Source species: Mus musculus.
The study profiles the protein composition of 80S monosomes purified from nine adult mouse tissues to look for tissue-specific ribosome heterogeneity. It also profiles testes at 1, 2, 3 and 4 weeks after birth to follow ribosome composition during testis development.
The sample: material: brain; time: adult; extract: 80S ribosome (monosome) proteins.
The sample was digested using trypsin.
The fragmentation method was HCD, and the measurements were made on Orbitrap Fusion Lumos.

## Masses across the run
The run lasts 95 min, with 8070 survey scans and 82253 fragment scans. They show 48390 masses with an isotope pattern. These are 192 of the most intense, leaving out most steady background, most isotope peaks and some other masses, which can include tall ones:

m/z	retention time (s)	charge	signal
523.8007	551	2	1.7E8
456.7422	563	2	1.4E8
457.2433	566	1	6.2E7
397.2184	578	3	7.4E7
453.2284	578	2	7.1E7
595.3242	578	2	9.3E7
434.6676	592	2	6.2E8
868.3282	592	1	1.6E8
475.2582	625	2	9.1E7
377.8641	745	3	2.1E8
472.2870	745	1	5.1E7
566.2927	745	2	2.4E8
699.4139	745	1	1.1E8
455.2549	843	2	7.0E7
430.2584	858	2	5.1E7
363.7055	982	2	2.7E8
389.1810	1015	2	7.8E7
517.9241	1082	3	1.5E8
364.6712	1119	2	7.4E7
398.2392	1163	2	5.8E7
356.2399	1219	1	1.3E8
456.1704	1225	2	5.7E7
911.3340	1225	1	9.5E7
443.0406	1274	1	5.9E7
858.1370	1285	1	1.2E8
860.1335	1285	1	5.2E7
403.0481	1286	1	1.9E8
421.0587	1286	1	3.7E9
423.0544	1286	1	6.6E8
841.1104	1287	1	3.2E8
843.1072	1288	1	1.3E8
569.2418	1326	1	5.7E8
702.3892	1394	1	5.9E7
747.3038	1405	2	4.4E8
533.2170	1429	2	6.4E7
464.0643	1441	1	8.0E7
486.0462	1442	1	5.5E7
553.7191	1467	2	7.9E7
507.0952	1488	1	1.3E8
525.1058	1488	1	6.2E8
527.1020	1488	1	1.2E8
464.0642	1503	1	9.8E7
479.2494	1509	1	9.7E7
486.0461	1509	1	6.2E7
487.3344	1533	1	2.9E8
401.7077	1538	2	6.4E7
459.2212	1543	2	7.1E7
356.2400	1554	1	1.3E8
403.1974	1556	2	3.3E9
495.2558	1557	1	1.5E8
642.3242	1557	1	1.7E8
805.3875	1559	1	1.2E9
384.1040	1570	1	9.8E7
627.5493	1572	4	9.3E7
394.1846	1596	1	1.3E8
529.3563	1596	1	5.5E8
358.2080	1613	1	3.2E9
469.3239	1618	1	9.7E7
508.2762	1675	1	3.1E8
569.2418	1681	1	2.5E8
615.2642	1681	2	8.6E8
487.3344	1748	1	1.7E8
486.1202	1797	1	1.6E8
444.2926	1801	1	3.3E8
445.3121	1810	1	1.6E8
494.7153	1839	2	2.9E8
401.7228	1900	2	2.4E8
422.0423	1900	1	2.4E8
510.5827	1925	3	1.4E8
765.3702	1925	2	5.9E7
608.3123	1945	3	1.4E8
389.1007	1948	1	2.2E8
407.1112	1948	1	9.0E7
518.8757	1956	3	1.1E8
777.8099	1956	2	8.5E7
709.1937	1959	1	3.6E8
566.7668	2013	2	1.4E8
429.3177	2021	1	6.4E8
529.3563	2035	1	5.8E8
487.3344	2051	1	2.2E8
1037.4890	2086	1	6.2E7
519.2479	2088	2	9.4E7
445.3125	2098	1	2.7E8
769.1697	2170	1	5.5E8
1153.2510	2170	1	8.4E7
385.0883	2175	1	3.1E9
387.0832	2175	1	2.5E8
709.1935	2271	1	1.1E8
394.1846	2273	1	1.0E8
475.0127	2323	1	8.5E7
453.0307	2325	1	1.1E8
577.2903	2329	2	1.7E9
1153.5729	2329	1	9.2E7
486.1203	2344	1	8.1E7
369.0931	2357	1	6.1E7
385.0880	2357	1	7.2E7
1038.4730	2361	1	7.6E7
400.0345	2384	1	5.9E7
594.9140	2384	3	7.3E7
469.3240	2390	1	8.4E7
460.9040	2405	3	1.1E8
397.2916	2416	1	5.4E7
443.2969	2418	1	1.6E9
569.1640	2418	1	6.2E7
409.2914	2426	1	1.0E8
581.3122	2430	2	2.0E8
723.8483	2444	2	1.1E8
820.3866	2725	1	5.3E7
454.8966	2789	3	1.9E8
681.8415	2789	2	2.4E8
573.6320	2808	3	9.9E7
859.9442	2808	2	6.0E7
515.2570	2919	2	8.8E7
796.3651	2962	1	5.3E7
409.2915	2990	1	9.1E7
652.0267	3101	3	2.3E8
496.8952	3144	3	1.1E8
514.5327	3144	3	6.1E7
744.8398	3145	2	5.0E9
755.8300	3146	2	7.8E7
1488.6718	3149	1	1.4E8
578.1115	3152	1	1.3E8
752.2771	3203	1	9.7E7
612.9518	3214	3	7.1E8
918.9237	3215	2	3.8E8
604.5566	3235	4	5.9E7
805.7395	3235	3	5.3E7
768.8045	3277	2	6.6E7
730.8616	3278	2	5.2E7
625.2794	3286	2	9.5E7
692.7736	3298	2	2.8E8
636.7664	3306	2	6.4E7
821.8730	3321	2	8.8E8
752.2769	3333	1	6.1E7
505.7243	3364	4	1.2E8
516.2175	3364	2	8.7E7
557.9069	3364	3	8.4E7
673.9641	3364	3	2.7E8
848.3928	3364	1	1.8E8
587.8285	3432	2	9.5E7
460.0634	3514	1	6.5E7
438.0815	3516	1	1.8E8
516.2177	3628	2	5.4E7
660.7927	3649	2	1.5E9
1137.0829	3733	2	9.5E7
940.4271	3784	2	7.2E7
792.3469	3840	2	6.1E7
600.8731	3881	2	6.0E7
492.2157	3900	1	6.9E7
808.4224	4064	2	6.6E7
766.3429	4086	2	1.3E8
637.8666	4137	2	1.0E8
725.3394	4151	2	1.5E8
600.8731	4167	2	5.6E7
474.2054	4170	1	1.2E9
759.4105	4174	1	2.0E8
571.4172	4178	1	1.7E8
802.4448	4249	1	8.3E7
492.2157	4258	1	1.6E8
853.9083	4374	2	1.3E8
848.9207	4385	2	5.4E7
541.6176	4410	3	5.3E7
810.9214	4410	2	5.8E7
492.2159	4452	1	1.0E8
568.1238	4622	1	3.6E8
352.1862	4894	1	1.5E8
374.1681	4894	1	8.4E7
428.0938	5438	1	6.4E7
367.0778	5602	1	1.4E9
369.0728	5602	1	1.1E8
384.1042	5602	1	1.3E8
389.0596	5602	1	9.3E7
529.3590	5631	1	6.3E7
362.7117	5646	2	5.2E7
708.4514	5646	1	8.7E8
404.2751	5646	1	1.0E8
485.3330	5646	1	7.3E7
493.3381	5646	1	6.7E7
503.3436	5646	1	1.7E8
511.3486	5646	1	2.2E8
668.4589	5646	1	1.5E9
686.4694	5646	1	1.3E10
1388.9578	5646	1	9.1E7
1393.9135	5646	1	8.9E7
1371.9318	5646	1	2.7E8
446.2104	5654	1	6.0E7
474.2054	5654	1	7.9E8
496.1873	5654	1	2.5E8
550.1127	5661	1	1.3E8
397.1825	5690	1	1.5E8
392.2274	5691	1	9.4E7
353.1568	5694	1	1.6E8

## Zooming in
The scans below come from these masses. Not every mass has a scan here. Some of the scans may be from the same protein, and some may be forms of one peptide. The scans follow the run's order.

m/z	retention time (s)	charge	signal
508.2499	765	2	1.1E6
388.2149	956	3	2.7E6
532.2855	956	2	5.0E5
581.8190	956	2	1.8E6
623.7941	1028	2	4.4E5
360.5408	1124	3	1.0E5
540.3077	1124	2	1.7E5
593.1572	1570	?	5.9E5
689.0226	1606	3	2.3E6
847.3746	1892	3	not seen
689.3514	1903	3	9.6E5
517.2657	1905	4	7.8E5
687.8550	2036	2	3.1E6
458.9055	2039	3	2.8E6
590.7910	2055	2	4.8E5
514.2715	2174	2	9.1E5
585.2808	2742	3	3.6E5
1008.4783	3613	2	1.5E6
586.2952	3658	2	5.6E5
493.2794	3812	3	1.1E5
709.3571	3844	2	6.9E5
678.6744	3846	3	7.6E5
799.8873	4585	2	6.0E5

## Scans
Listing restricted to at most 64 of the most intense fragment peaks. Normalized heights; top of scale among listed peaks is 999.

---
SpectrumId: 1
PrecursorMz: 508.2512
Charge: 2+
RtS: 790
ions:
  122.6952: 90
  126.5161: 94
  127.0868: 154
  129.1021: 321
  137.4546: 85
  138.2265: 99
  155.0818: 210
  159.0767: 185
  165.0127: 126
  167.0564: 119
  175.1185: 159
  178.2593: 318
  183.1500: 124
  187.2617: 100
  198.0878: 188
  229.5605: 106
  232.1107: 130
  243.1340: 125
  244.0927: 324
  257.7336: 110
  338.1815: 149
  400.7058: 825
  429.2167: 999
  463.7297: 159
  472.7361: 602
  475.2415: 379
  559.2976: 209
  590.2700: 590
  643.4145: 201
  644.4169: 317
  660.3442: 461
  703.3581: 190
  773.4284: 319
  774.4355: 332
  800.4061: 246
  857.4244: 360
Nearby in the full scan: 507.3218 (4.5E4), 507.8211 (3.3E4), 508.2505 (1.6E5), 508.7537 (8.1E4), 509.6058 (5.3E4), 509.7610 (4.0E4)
Peptide call: ASGPIDHYR
Reliability: very high
Fragment ions:
* 175.1185 = y1
* 338.1815 = y2
* 475.2415 = y3
* 590.2700 = y4
* 703.3581 = y5
* 800.4061 = y6
* 400.7058 = y6(2+)
* 857.4244 = y7
* 429.2167 = y7(2+)
* 472.7361 = y8(2+)
* 159.0767 = b2
* 463.7297 = y8-H2O(2+)
* 198.0878 = b3-H2O
* 127.0868 = internal GP-CO
* 155.0818 = internal GP

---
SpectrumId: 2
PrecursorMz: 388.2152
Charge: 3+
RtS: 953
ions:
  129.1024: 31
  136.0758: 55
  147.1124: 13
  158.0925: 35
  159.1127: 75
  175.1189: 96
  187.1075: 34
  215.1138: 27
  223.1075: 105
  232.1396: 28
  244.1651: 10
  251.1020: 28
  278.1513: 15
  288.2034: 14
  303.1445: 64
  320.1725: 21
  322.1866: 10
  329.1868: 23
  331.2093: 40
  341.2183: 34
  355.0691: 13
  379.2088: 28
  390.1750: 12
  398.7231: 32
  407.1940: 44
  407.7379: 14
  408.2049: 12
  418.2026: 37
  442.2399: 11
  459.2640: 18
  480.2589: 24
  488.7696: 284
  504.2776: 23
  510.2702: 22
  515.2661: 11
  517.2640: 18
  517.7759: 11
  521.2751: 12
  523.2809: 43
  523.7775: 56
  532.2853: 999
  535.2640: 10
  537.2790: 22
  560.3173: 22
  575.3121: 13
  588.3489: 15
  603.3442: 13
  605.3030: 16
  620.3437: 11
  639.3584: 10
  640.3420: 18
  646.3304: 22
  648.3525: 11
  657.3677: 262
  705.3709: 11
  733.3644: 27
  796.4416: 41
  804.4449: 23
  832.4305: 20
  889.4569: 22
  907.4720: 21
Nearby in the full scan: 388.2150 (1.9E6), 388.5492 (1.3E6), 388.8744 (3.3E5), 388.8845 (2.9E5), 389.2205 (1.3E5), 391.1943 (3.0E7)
Peptide call: VSYRPTQVGR
Reliability: very high
Fragment ions:
* 175.1189 = y1
* 232.1396 = y2
* 331.2093 = y3
* 459.2640 = y4
* 560.3173 = y5
* 657.3677 = y6
* 329.1868 = y6(2+)
* 488.7696 = y8(2+)
* 532.2853 = y9(2+)
* 187.1075 = b2
* 832.4305 = b7
* 158.0925 = y1-NH3
* 215.1138 = y2-NH3
* 442.2399 = y4-NH3
* 639.3584 = y6-H2O
* 640.3420 = y6-NH3
* 796.4416 = y7-NH3
* 398.7231 = y7-NH3(2+)
* 480.2589 = y8-NH3(2+)
* 523.2809 = y9-H2O(2+)
* 523.7775 = y9-NH3(2+)
* 408.2049 = b7-NH3(2+)
* 159.1127 = a2
* 223.1075 = internal SY-CO
* 251.1020 = internal SY
* 320.1725 = internal YR
* 136.0758 = immonium Y

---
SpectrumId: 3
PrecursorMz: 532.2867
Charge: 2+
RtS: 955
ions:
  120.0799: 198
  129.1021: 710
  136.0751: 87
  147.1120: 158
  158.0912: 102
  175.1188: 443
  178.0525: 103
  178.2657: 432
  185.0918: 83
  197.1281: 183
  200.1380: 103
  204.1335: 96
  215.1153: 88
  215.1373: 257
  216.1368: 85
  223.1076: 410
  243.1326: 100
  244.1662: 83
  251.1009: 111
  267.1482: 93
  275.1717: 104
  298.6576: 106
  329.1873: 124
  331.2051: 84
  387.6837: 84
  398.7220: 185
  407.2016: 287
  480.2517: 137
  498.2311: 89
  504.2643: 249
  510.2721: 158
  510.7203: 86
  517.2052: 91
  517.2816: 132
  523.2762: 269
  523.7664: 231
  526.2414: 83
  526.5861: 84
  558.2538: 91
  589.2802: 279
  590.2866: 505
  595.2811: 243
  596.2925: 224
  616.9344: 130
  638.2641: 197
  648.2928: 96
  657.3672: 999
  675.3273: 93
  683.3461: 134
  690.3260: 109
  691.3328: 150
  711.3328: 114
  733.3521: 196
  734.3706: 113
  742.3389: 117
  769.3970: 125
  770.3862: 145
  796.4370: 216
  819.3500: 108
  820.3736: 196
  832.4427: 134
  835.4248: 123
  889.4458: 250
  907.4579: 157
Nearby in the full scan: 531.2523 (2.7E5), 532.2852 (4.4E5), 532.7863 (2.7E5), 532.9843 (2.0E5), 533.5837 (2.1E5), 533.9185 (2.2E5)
Against scan 2, the neutral mass is about 99.06 Da lighter. The two peak together, so the shorter may have broken off the longer in the ion source. Recurring here: scan 2's y1, y3, y6 and y6(2+). Moved by the same mass: scan 2's b7 to 733.3521 (b6 here).
Peptide call: SYRPTQVGR
Reliability: high
Fragment ions:
* 175.1188 = y1
* 331.2051 = y3
* 657.3672 = y6
* 329.1873 = y6(2+)
* 251.1009 = b2
* 407.2016 = b3
* 504.2643 = b4
* 733.3521 = b6
* 832.4427 = b7
* 889.4458 = b8
* 158.0912 = y1-NH3
* 215.1153 = y2-NH3
* 796.4370 = y7-NH3
* 398.7220 = y7-NH3(2+)
* 480.2517 = y8-NH3(2+)
* 223.1076 = a2
* 523.2762 = parent-H2O(2+)
* 523.7664 = parent-NH3(2+)
* 136.0751 = immonium Y

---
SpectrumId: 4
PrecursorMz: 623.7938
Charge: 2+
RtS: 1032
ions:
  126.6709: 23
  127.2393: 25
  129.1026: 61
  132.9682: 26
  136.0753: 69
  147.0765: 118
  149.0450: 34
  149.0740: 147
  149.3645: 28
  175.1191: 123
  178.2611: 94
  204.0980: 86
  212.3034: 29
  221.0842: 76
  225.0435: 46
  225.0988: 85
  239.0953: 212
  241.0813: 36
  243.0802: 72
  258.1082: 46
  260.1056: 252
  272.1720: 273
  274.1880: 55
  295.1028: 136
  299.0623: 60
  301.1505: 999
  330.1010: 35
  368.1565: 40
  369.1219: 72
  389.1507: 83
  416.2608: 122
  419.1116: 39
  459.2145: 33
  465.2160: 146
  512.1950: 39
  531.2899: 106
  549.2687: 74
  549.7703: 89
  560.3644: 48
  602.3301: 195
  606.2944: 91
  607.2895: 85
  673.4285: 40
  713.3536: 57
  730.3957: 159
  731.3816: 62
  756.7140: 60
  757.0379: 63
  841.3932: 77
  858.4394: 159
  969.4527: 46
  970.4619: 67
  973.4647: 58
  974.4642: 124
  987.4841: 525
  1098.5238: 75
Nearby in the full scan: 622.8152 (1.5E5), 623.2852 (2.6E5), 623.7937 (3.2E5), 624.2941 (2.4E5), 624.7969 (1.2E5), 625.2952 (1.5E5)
Peptide call: MQEQQADLQR
Reliability: very high
Fragment ions:
* 175.1191 = y1
* 416.2608 = y3
* 531.2899 = y4
* 602.3301 = y5
* 730.3957 = y6
* 858.4394 = y7
* 987.4841 = y8
* 260.1056 = b2
* 389.1507 = b3
* 713.3536 = y6-NH3
* 970.4619 = y8-NH3
* 1098.5238 = y9-NH3
* 549.2687 = y9-H2O(2+)
* 549.7703 = y9-NH3(2+)
* 243.0802 = b2-NH3

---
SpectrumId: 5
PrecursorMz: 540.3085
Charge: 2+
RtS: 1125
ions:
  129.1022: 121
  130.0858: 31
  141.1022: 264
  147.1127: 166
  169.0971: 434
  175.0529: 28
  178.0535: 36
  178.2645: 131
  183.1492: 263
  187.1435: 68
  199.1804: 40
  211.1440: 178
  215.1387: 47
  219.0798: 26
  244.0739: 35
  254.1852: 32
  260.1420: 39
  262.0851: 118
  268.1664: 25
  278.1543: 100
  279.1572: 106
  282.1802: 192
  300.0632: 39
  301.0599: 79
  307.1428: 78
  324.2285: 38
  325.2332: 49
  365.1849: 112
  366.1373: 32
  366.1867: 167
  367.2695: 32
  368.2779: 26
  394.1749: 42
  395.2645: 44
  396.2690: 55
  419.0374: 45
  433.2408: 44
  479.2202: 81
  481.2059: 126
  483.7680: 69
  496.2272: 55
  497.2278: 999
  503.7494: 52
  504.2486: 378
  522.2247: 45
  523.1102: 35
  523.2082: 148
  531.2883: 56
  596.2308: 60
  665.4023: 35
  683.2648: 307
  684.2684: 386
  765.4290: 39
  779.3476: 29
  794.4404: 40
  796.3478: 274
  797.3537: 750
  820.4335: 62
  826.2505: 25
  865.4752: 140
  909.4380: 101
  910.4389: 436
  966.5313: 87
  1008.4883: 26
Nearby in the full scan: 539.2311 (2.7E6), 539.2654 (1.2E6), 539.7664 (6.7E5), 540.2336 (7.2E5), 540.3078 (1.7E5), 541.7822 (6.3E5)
Peptide call: ITAELNKYK
Reliability: high
Fragment ions:
* 147.1127 = y1
* 665.4023 = y5
* 794.4404 = y6
* 865.4752 = y7
* 433.2408 = y7(2+)
* 966.5313 = y8
* 483.7680 = y8(2+)
* 215.1387 = b2
* 129.1022 = y1-H2O
* 130.0858 = y1-NH3
* 268.1664 = b3-H2O
* 187.1435 = a2
Another precursor seems to contribute: APILSDSSC[+57.0215]K, 2+, precursor 539.27. Ions: b2 169.0971, b3 282.1802, y2 307.1428, y3 394.1749, b4 395.2645, y4 481.2059, y5 596.2308, y6 683.2648, y7 796.3478, y8 909.4380

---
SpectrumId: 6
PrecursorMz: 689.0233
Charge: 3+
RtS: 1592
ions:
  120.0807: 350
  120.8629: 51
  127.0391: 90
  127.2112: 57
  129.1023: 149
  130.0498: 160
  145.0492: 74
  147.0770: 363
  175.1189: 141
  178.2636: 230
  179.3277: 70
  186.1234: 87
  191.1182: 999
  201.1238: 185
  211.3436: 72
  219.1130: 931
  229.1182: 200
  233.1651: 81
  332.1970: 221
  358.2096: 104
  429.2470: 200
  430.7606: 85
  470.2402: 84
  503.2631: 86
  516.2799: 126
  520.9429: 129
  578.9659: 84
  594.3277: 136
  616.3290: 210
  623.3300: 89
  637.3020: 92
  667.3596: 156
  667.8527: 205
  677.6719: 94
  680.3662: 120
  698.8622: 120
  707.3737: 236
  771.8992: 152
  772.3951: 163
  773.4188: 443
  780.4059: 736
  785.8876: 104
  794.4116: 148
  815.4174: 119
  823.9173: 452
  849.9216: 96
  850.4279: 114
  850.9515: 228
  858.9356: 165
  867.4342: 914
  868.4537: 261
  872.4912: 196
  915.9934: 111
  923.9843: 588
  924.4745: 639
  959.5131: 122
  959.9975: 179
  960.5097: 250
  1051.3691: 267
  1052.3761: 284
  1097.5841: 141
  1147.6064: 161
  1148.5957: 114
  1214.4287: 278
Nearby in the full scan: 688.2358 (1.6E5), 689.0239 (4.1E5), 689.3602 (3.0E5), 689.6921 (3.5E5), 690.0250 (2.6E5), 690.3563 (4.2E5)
Peptide call: AFLSSPEHVNRPINGNGKQ
Reliability: very high
Fragment ions:
* 147.0770 = y1
* 503.2631 = y5
* 1097.5841 = y10
* 667.3596 = y12(2+)
* 780.4059 = y14(2+)
* 823.9173 = y15(2+)
* 923.9843 = y17(2+)
* 219.1130 = b2
* 332.1970 = b3
* 867.4342 = b16(2+)
* 959.9975 = b18(2+)
* 130.0498 = y1-NH3
* 771.8992 = y14-NH3(2+)
* 815.4174 = y15-NH3(2+)
* 858.9356 = b16-NH3(2+)
* 191.1182 = a2
* 186.1234 = internal GK
* 201.1238 = internal LS
* 120.0807 = immonium F
* 772.3951 = y14-NH3(2+) 13C

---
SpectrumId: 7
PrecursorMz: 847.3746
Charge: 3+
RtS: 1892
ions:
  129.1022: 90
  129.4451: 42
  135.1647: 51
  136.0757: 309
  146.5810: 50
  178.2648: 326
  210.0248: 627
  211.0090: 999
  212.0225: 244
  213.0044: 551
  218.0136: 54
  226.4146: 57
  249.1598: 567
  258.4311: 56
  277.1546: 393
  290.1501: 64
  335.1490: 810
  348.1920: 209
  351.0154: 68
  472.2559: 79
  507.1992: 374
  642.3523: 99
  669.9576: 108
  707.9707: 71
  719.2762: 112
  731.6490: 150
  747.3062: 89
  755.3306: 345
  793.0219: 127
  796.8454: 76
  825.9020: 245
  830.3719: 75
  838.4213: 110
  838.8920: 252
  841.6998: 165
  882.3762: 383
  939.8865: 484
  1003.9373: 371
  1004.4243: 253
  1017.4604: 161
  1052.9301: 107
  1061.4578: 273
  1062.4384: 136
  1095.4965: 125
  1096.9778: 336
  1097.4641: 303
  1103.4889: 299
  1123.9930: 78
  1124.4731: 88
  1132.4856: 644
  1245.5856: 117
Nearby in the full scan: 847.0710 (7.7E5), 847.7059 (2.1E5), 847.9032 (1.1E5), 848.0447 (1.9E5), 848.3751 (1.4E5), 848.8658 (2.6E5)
Peptide call: YLAADKDGNVTC[+57.0215]EREVPDGDC[+57.0215]R
Reliability: very high
Fragment ions:
* 335.1490 = y2
* 507.1992 = y4
* 719.2762 = y6
* 1103.4889 = y9
* 747.3062 = y12(2+)
* 796.8454 = y13(2+)
* 882.3762 = y15(2+)
* 939.8865 = y16(2+)
* 1003.9373 = y17(2+)
* 1061.4578 = y18(2+)
* 1096.9778 = y19(2+)
* 731.6490 = y19(3+)
* 1132.4856 = y20(2+)
* 755.3306 = y20(3+)
* 793.0219 = y21(3+)
* 277.1546 = b2
* 348.1920 = b3
* 1017.4604 = b18(2+)
* 1052.9301 = y18-NH3(2+)
* 249.1598 = a2
* 841.6998 = parent-NH3(3+)
* 136.0757 = immonium Y

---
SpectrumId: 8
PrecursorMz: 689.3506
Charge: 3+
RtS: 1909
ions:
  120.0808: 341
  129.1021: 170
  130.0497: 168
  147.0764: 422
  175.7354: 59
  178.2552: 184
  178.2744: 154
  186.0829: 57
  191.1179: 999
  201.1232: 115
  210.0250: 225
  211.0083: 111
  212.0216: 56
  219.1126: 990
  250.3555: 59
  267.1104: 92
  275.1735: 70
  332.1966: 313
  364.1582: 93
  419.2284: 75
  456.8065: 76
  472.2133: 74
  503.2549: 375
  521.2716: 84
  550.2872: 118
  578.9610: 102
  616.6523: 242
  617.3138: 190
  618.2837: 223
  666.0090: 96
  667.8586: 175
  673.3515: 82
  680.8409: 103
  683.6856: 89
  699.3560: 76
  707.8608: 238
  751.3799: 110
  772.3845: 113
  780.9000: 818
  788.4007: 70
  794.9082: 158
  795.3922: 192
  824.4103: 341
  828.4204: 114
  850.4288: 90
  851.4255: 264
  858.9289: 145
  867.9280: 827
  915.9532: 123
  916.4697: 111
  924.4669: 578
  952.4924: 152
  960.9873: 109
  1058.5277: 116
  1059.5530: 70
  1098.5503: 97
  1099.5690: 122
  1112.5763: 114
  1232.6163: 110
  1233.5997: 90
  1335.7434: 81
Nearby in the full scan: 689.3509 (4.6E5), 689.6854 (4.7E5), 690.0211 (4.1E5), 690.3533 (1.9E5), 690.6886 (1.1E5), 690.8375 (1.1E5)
Against scan 6, the neutral mass is about 0.98 Da heavier. Shared peaks include that scan's b2, b3, y1 and y5. Moved by the same mass, divided by the ion's charge: that scan's b16(2+) to 867.9280, y10 to 1098.5503, y12(2+) to 667.8586, y14(2+) to 780.9000, y15(2+) to 824.4103.
Peptide call: AFLSSPEHVNRPIN[+0.9840]GNGKQ
Reliability: high
Runners-up: AFLSSPEHVNRPINGN[+0.9840]GKQ (very low)
The peaks do not settle the modification site.
Fragment ions (first sequence):
* 147.0764 = y1
* 275.1735 = y2
* 503.2549 = y5
* 618.2837 = y6
* 828.4204 = y8
* 1098.5503 = y10
* 667.8586 = y12(2+)
* 780.9000 = y14(2+)
* 824.4103 = y15(2+)
* 924.4669 = y17(2+)
* 616.6523 = y17(3+)
* 219.1126 = b2
* 332.1966 = b3
* 419.2284 = b4
* 867.9280 = b16(2+)
* 130.0497 = y1-NH3
* 772.3845 = y14-NH3(2+)
* 915.9532 = y17-NH3(2+)
* 858.9289 = b16-H2O(2+)
* 191.1179 = a2
* 683.6856 = parent-NH3(3+)
* 201.1232 = internal LS
* 267.1104 = internal EH
* 364.1582 = internal PEH
* 120.0808 = immonium F

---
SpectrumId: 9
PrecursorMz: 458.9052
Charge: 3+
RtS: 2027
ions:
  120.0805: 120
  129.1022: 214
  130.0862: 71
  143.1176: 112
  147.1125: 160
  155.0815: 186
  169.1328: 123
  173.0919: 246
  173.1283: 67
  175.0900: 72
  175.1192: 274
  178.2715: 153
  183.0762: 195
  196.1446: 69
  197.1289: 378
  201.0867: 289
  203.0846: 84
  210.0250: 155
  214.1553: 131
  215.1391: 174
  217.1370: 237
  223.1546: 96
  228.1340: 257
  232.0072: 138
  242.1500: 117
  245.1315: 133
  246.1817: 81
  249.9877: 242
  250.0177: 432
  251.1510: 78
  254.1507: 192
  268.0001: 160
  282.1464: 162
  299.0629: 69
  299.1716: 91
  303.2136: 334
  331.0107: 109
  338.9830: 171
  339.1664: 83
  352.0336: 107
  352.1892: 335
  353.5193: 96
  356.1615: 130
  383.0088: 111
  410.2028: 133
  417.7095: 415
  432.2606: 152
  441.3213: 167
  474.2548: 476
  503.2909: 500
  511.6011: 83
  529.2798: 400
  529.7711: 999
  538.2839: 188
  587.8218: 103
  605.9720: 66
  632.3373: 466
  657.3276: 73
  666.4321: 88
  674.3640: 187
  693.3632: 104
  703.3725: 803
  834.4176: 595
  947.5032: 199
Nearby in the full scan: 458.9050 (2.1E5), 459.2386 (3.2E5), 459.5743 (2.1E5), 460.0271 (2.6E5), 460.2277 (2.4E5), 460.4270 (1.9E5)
Peptide call: EAVQLMAEAEKR
Reliability: very high
Fragment ions:
* 175.1192 = y1
* 303.2136 = y2
* 432.2606 = y3
* 503.2909 = y4
* 632.3373 = y5
* 703.3725 = y6
* 352.1892 = y6(2+)
* 834.4176 = y7
* 417.7095 = y7(2+)
* 947.5032 = y8
* 474.2548 = y8(2+)
* 538.2839 = y9(2+)
* 587.8218 = y10(2+)
* 201.0867 = b2
* 529.2798 = y9-H2O(2+)
* 529.7711 = y9-NH3(2+)
* 183.0762 = b2-H2O
* 282.1464 = b3-H2O
* 410.2028 = b4-H2O
* 173.0919 = a2
* 175.0900 = internal MA-CO
* 203.0846 = internal MA
* 214.1553 = internal QL-CO
* 217.1370 = internal LM-CO
* 228.1340 = internal VQ
* 242.1500 = internal QL
* 245.1315 = internal LM
* 299.1716 = internal AVQ

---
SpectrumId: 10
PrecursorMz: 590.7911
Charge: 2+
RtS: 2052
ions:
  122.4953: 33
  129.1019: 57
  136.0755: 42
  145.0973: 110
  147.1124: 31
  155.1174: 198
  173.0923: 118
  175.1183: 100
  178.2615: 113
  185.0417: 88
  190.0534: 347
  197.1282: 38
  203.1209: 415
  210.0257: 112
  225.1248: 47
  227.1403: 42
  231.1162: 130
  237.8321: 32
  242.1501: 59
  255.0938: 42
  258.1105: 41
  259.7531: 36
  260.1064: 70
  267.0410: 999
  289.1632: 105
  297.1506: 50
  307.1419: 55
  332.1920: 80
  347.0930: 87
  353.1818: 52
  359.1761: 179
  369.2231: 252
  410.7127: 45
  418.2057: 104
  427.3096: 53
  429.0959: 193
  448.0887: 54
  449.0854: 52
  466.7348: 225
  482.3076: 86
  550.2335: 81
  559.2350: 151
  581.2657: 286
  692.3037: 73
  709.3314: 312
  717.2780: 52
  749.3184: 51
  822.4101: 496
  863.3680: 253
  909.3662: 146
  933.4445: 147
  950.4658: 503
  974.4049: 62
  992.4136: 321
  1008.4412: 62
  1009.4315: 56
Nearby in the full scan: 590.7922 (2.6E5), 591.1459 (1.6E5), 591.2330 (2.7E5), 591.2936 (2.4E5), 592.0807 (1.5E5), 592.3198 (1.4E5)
Peptide call: VMQLQYENR
Reliability: very high
Fragment ions:
* 175.1183 = y1
* 289.1632 = y2
* 418.2057 = y3
* 581.2657 = y4
* 709.3314 = y5
* 822.4101 = y6
* 950.4658 = y7
* 231.1162 = b2
* 359.1761 = b3
* 692.3037 = y5-NH3
* 933.4445 = y7-NH3
* 466.7348 = y7-H2O(2+)
* 203.1209 = a2
* 136.0755 = immonium Y

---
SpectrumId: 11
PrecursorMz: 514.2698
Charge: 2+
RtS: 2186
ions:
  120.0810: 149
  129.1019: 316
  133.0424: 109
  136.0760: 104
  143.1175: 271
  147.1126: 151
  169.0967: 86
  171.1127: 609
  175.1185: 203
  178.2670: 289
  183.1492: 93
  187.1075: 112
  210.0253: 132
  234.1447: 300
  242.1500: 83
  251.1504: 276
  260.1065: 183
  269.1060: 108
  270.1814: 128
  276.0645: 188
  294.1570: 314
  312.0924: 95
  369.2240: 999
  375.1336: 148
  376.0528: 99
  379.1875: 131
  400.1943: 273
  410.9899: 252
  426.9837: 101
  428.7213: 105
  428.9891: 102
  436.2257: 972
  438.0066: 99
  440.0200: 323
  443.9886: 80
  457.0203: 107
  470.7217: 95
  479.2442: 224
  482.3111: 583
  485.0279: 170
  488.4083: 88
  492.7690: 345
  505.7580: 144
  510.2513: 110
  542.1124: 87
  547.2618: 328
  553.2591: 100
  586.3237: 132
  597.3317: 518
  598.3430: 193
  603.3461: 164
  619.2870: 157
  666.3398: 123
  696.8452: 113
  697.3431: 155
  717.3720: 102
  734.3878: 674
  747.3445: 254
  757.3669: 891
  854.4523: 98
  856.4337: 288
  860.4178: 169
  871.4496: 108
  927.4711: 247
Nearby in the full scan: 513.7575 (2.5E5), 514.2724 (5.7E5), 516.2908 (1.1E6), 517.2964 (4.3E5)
Peptide call: [+43.0058]-LHMQLQSK
Reliability: high
Fragment ions:
* 147.1126 = y1
* 234.1447 = y2
* 603.3461 = y5
* 734.3878 = y6
* 871.4496 = y7
* 436.2257 = y7(2+)
* 294.1570 = b2
* 553.2591 = b4
* 666.3398 = b5
* 586.3237 = y5-NH3
* 129.1019 = a1
* 505.7580 = parent-NH3(2+)
* 510.2513 = internal HMQL

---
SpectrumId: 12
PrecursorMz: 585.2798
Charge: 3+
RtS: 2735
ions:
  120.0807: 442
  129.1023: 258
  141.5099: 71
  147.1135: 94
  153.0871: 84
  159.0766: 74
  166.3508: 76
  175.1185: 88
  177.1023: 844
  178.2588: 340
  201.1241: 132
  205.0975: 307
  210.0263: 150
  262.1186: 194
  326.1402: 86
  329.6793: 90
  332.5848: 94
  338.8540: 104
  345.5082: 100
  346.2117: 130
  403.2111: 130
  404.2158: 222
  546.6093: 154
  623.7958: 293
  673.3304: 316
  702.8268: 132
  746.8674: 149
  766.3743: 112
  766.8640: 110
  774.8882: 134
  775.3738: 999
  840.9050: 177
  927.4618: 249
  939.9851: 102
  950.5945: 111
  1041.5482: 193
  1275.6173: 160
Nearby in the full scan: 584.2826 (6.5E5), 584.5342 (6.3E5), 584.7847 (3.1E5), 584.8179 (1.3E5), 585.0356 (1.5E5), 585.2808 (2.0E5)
Peptide call: GFGFVSFERHEDAQK
Reliability: high
Fragment ions:
* 147.1135 = y1
* 346.2117 = y3
* 623.7958 = y10(2+)
* 673.3304 = y11(2+)
* 746.8674 = y12(2+)
* 775.3738 = y13(2+)
* 205.0975 = b2
* 262.1186 = b3
* 129.1023 = y1-H2O
* 766.3743 = y13-H2O(2+)
* 766.8640 = y13-NH3(2+)
* 177.1023 = a2
* 120.0807 = immonium F

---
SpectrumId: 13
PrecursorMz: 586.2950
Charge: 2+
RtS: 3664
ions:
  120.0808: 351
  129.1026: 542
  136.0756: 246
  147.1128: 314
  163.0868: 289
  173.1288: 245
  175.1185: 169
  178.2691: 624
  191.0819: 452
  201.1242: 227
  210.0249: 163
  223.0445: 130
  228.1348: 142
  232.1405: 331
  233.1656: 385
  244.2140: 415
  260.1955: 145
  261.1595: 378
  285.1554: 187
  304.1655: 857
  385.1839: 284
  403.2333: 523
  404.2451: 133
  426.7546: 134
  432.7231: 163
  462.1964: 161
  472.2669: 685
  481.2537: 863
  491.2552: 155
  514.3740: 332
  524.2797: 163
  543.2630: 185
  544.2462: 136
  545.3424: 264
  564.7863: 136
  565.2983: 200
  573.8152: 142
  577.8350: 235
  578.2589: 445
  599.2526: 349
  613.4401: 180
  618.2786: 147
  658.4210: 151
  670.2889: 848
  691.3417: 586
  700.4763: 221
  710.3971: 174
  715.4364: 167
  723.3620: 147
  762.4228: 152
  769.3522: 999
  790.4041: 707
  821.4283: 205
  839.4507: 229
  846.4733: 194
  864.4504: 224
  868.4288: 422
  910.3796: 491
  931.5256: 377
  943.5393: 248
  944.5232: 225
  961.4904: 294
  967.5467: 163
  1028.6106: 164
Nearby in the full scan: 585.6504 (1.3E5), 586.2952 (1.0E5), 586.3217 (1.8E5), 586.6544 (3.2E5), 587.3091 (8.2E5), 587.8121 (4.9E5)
Peptide call: [+43.0058]-FLVVAHDDGR
Reliability: high
Fragment ions:
* 175.1185 = y1
* 232.1405 = y2
* 462.1964 = y4
* 599.2526 = y5
* 670.2889 = y6
* 769.3522 = y7
* 385.1839 = y7(2+)
* 868.4288 = y8
* 491.2552 = y9(2+)
* 191.0819 = b1
* 304.1655 = b2
* 403.2333 = b3
* 710.3971 = b6
* 163.0868 = a1
* 120.0808 = immonium F

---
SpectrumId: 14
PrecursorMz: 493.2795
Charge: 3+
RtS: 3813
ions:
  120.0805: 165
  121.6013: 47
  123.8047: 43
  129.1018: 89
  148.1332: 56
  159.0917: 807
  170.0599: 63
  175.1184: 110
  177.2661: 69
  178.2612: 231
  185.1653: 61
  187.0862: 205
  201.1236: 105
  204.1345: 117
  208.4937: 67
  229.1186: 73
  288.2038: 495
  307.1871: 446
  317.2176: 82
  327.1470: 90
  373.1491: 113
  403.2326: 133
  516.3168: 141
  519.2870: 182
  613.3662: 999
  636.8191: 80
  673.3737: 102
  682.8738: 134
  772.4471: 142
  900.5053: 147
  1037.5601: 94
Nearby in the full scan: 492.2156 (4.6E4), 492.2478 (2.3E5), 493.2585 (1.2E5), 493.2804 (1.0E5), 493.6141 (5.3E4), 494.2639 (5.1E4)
Peptide call: LDIVHQVAIWQR
Reliability: very high
Fragment ions:
* 175.1184 = y1
* 673.3737 = y5
* 772.4471 = y6
* 900.5053 = y7
* 1037.5601 = y8
* 519.2870 = y8(2+)
* 682.8738 = y11(2+)
* 229.1186 = b2
* 403.2326 = b7(2+)
* 201.1236 = a2
* 159.0917 = immonium W

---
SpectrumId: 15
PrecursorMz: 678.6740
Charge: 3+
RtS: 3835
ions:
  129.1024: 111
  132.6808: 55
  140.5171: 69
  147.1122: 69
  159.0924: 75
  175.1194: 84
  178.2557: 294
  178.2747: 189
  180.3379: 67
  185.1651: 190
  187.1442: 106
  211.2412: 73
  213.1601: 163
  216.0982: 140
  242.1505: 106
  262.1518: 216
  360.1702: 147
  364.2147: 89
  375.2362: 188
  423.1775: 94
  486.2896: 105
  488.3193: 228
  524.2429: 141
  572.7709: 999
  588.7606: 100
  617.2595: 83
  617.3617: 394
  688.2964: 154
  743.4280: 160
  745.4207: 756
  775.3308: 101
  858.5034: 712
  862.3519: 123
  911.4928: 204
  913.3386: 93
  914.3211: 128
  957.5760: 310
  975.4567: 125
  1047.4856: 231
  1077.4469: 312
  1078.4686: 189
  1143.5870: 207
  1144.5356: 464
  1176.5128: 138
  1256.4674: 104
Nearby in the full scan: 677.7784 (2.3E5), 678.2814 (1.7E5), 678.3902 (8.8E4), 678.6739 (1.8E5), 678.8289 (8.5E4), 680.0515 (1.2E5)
Peptide call: KAC[+57.0215]PC[+57.0215]ASSSQVLQELLSR
Reliability: very high
Fragment ions:
* 175.1194 = y1
* 262.1518 = y2
* 375.2362 = y3
* 488.3193 = y4
* 617.3617 = y5
* 745.4207 = y6
* 858.5034 = y7
* 957.5760 = y8
* 360.1702 = b3
* 617.2595 = b5
* 688.2964 = b6
* 775.3308 = b7
* 862.3519 = b8
* 1077.4469 = b10
* 1176.5128 = b11
* 588.7606 = b11(2+)
* 185.1651 = internal VL-CO
* 213.1601 = internal VL
* 216.0982 = internal SQ
* 242.1505 = internal LQ

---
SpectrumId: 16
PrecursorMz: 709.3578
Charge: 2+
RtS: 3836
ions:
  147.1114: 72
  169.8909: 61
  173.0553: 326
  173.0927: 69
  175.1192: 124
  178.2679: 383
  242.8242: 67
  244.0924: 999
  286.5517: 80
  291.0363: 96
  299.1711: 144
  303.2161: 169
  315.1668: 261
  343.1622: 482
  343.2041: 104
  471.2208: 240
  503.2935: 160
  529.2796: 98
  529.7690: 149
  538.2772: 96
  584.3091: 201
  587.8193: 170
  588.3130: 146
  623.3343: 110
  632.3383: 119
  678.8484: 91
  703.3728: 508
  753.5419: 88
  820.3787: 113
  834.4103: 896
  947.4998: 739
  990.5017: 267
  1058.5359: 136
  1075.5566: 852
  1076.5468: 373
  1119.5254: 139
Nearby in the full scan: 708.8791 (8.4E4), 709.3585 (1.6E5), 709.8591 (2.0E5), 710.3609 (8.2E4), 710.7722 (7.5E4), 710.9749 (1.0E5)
Relative to scan 9, this peptide measures about 43.01 Da heavier. Recurring here: scan 9's y2, y4, y5, y6, y7, y8, y9(2+) and y10(2+). Moved by the same mass: scan 9's b2 to 244.0924.
Peptide call: [+43.0058]-EAVQLMAEAEKR
Reliability: high
Fragment ions:
* 175.1192 = y1
* 303.2161 = y2
* 503.2935 = y4
* 632.3383 = y5
* 703.3728 = y6
* 834.4103 = y7
* 947.4998 = y8
* 1075.5566 = y9
* 538.2772 = y9(2+)
* 587.8193 = y10(2+)
* 623.3343 = y11(2+)
* 173.0553 = b1
* 244.0924 = b2
* 343.1622 = b3
* 471.2208 = b4
* 584.3091 = b5
* 1058.5359 = y9-NH3
* 529.2796 = y9-H2O(2+)
* 529.7690 = y9-NH3(2+)
* 315.1668 = a3
* 299.1711 = internal AVQ

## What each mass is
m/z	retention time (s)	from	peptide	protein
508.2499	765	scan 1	ASGPIDHYR	Tnr
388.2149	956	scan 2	VSYRPTQVGR	Tnr
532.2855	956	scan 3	SYRPTQVGR	Tnr
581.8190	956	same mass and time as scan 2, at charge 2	VSYRPTQVGR	Tnr
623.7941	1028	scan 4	MQEQQADLQR	Dctn1
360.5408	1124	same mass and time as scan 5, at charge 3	ITAELNKYK	Mtcl3
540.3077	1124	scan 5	ITAELNKYK	Mtcl3
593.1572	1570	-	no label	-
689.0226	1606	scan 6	AFLSSPEHVNRPINGNGKQ	Gstp1 (or a close relative)
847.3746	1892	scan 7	YLAADKDGNVTC[+57.0215]EREVPDGDC[+57.0215]R	Fscn1
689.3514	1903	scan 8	AFLSSPEHVNRPIN[+0.9840]GNGKQ (site uncertain)	Gstp1 (or a close relative)
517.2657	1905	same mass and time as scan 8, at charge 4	AFLSSPEHVNRPIN[+0.9840]GNGKQ (site uncertain)	Gstp1 (or a close relative)
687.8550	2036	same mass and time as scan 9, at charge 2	EAVQLMAEAEKR	Napb
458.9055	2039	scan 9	EAVQLMAEAEKR	Napb
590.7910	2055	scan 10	VMQLQYENR	Mtcl3
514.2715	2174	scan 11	[+43.0058]-LHMQLQSK	Napb
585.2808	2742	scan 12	GFGFVSFERHEDAQK	Pabpc1
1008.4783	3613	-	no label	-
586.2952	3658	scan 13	[+43.0058]-FLVVAHDDGR	Fscn1
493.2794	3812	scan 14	LDIVHQVAIWQR	Mrpl4
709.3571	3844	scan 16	[+43.0058]-EAVQLMAEAEKR	Napb
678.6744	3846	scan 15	KAC[+57.0215]PC[+57.0215]ASSSQVLQELLSR	Tnr
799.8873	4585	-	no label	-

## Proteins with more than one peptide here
- Scans 1, 2, 3 and 15: 4 peptides of Tenascin-R (Tnr, Q8BYI9). These scans cover residues 123-140, 709-717 and 896-905 of its 1358 residues.
- Scans 5 and 10: 2 peptides of Microtubule cross-linking factor 3 (Mtcl3, Q6NZL0). These scans cover residues 671-679 and 717-725 of its 945 residues.
- Scans 7 and 13: 2 peptides of Fascin (Fscn1, Q61553). These scans cover residues 69-100 of its 493 residues.
- Scans 9, 11 and 16: 2 peptides of Beta-soluble NSF attachment protein (Napb, P28663). These scans cover residues 9-20 and 71-78 of its 298 residues.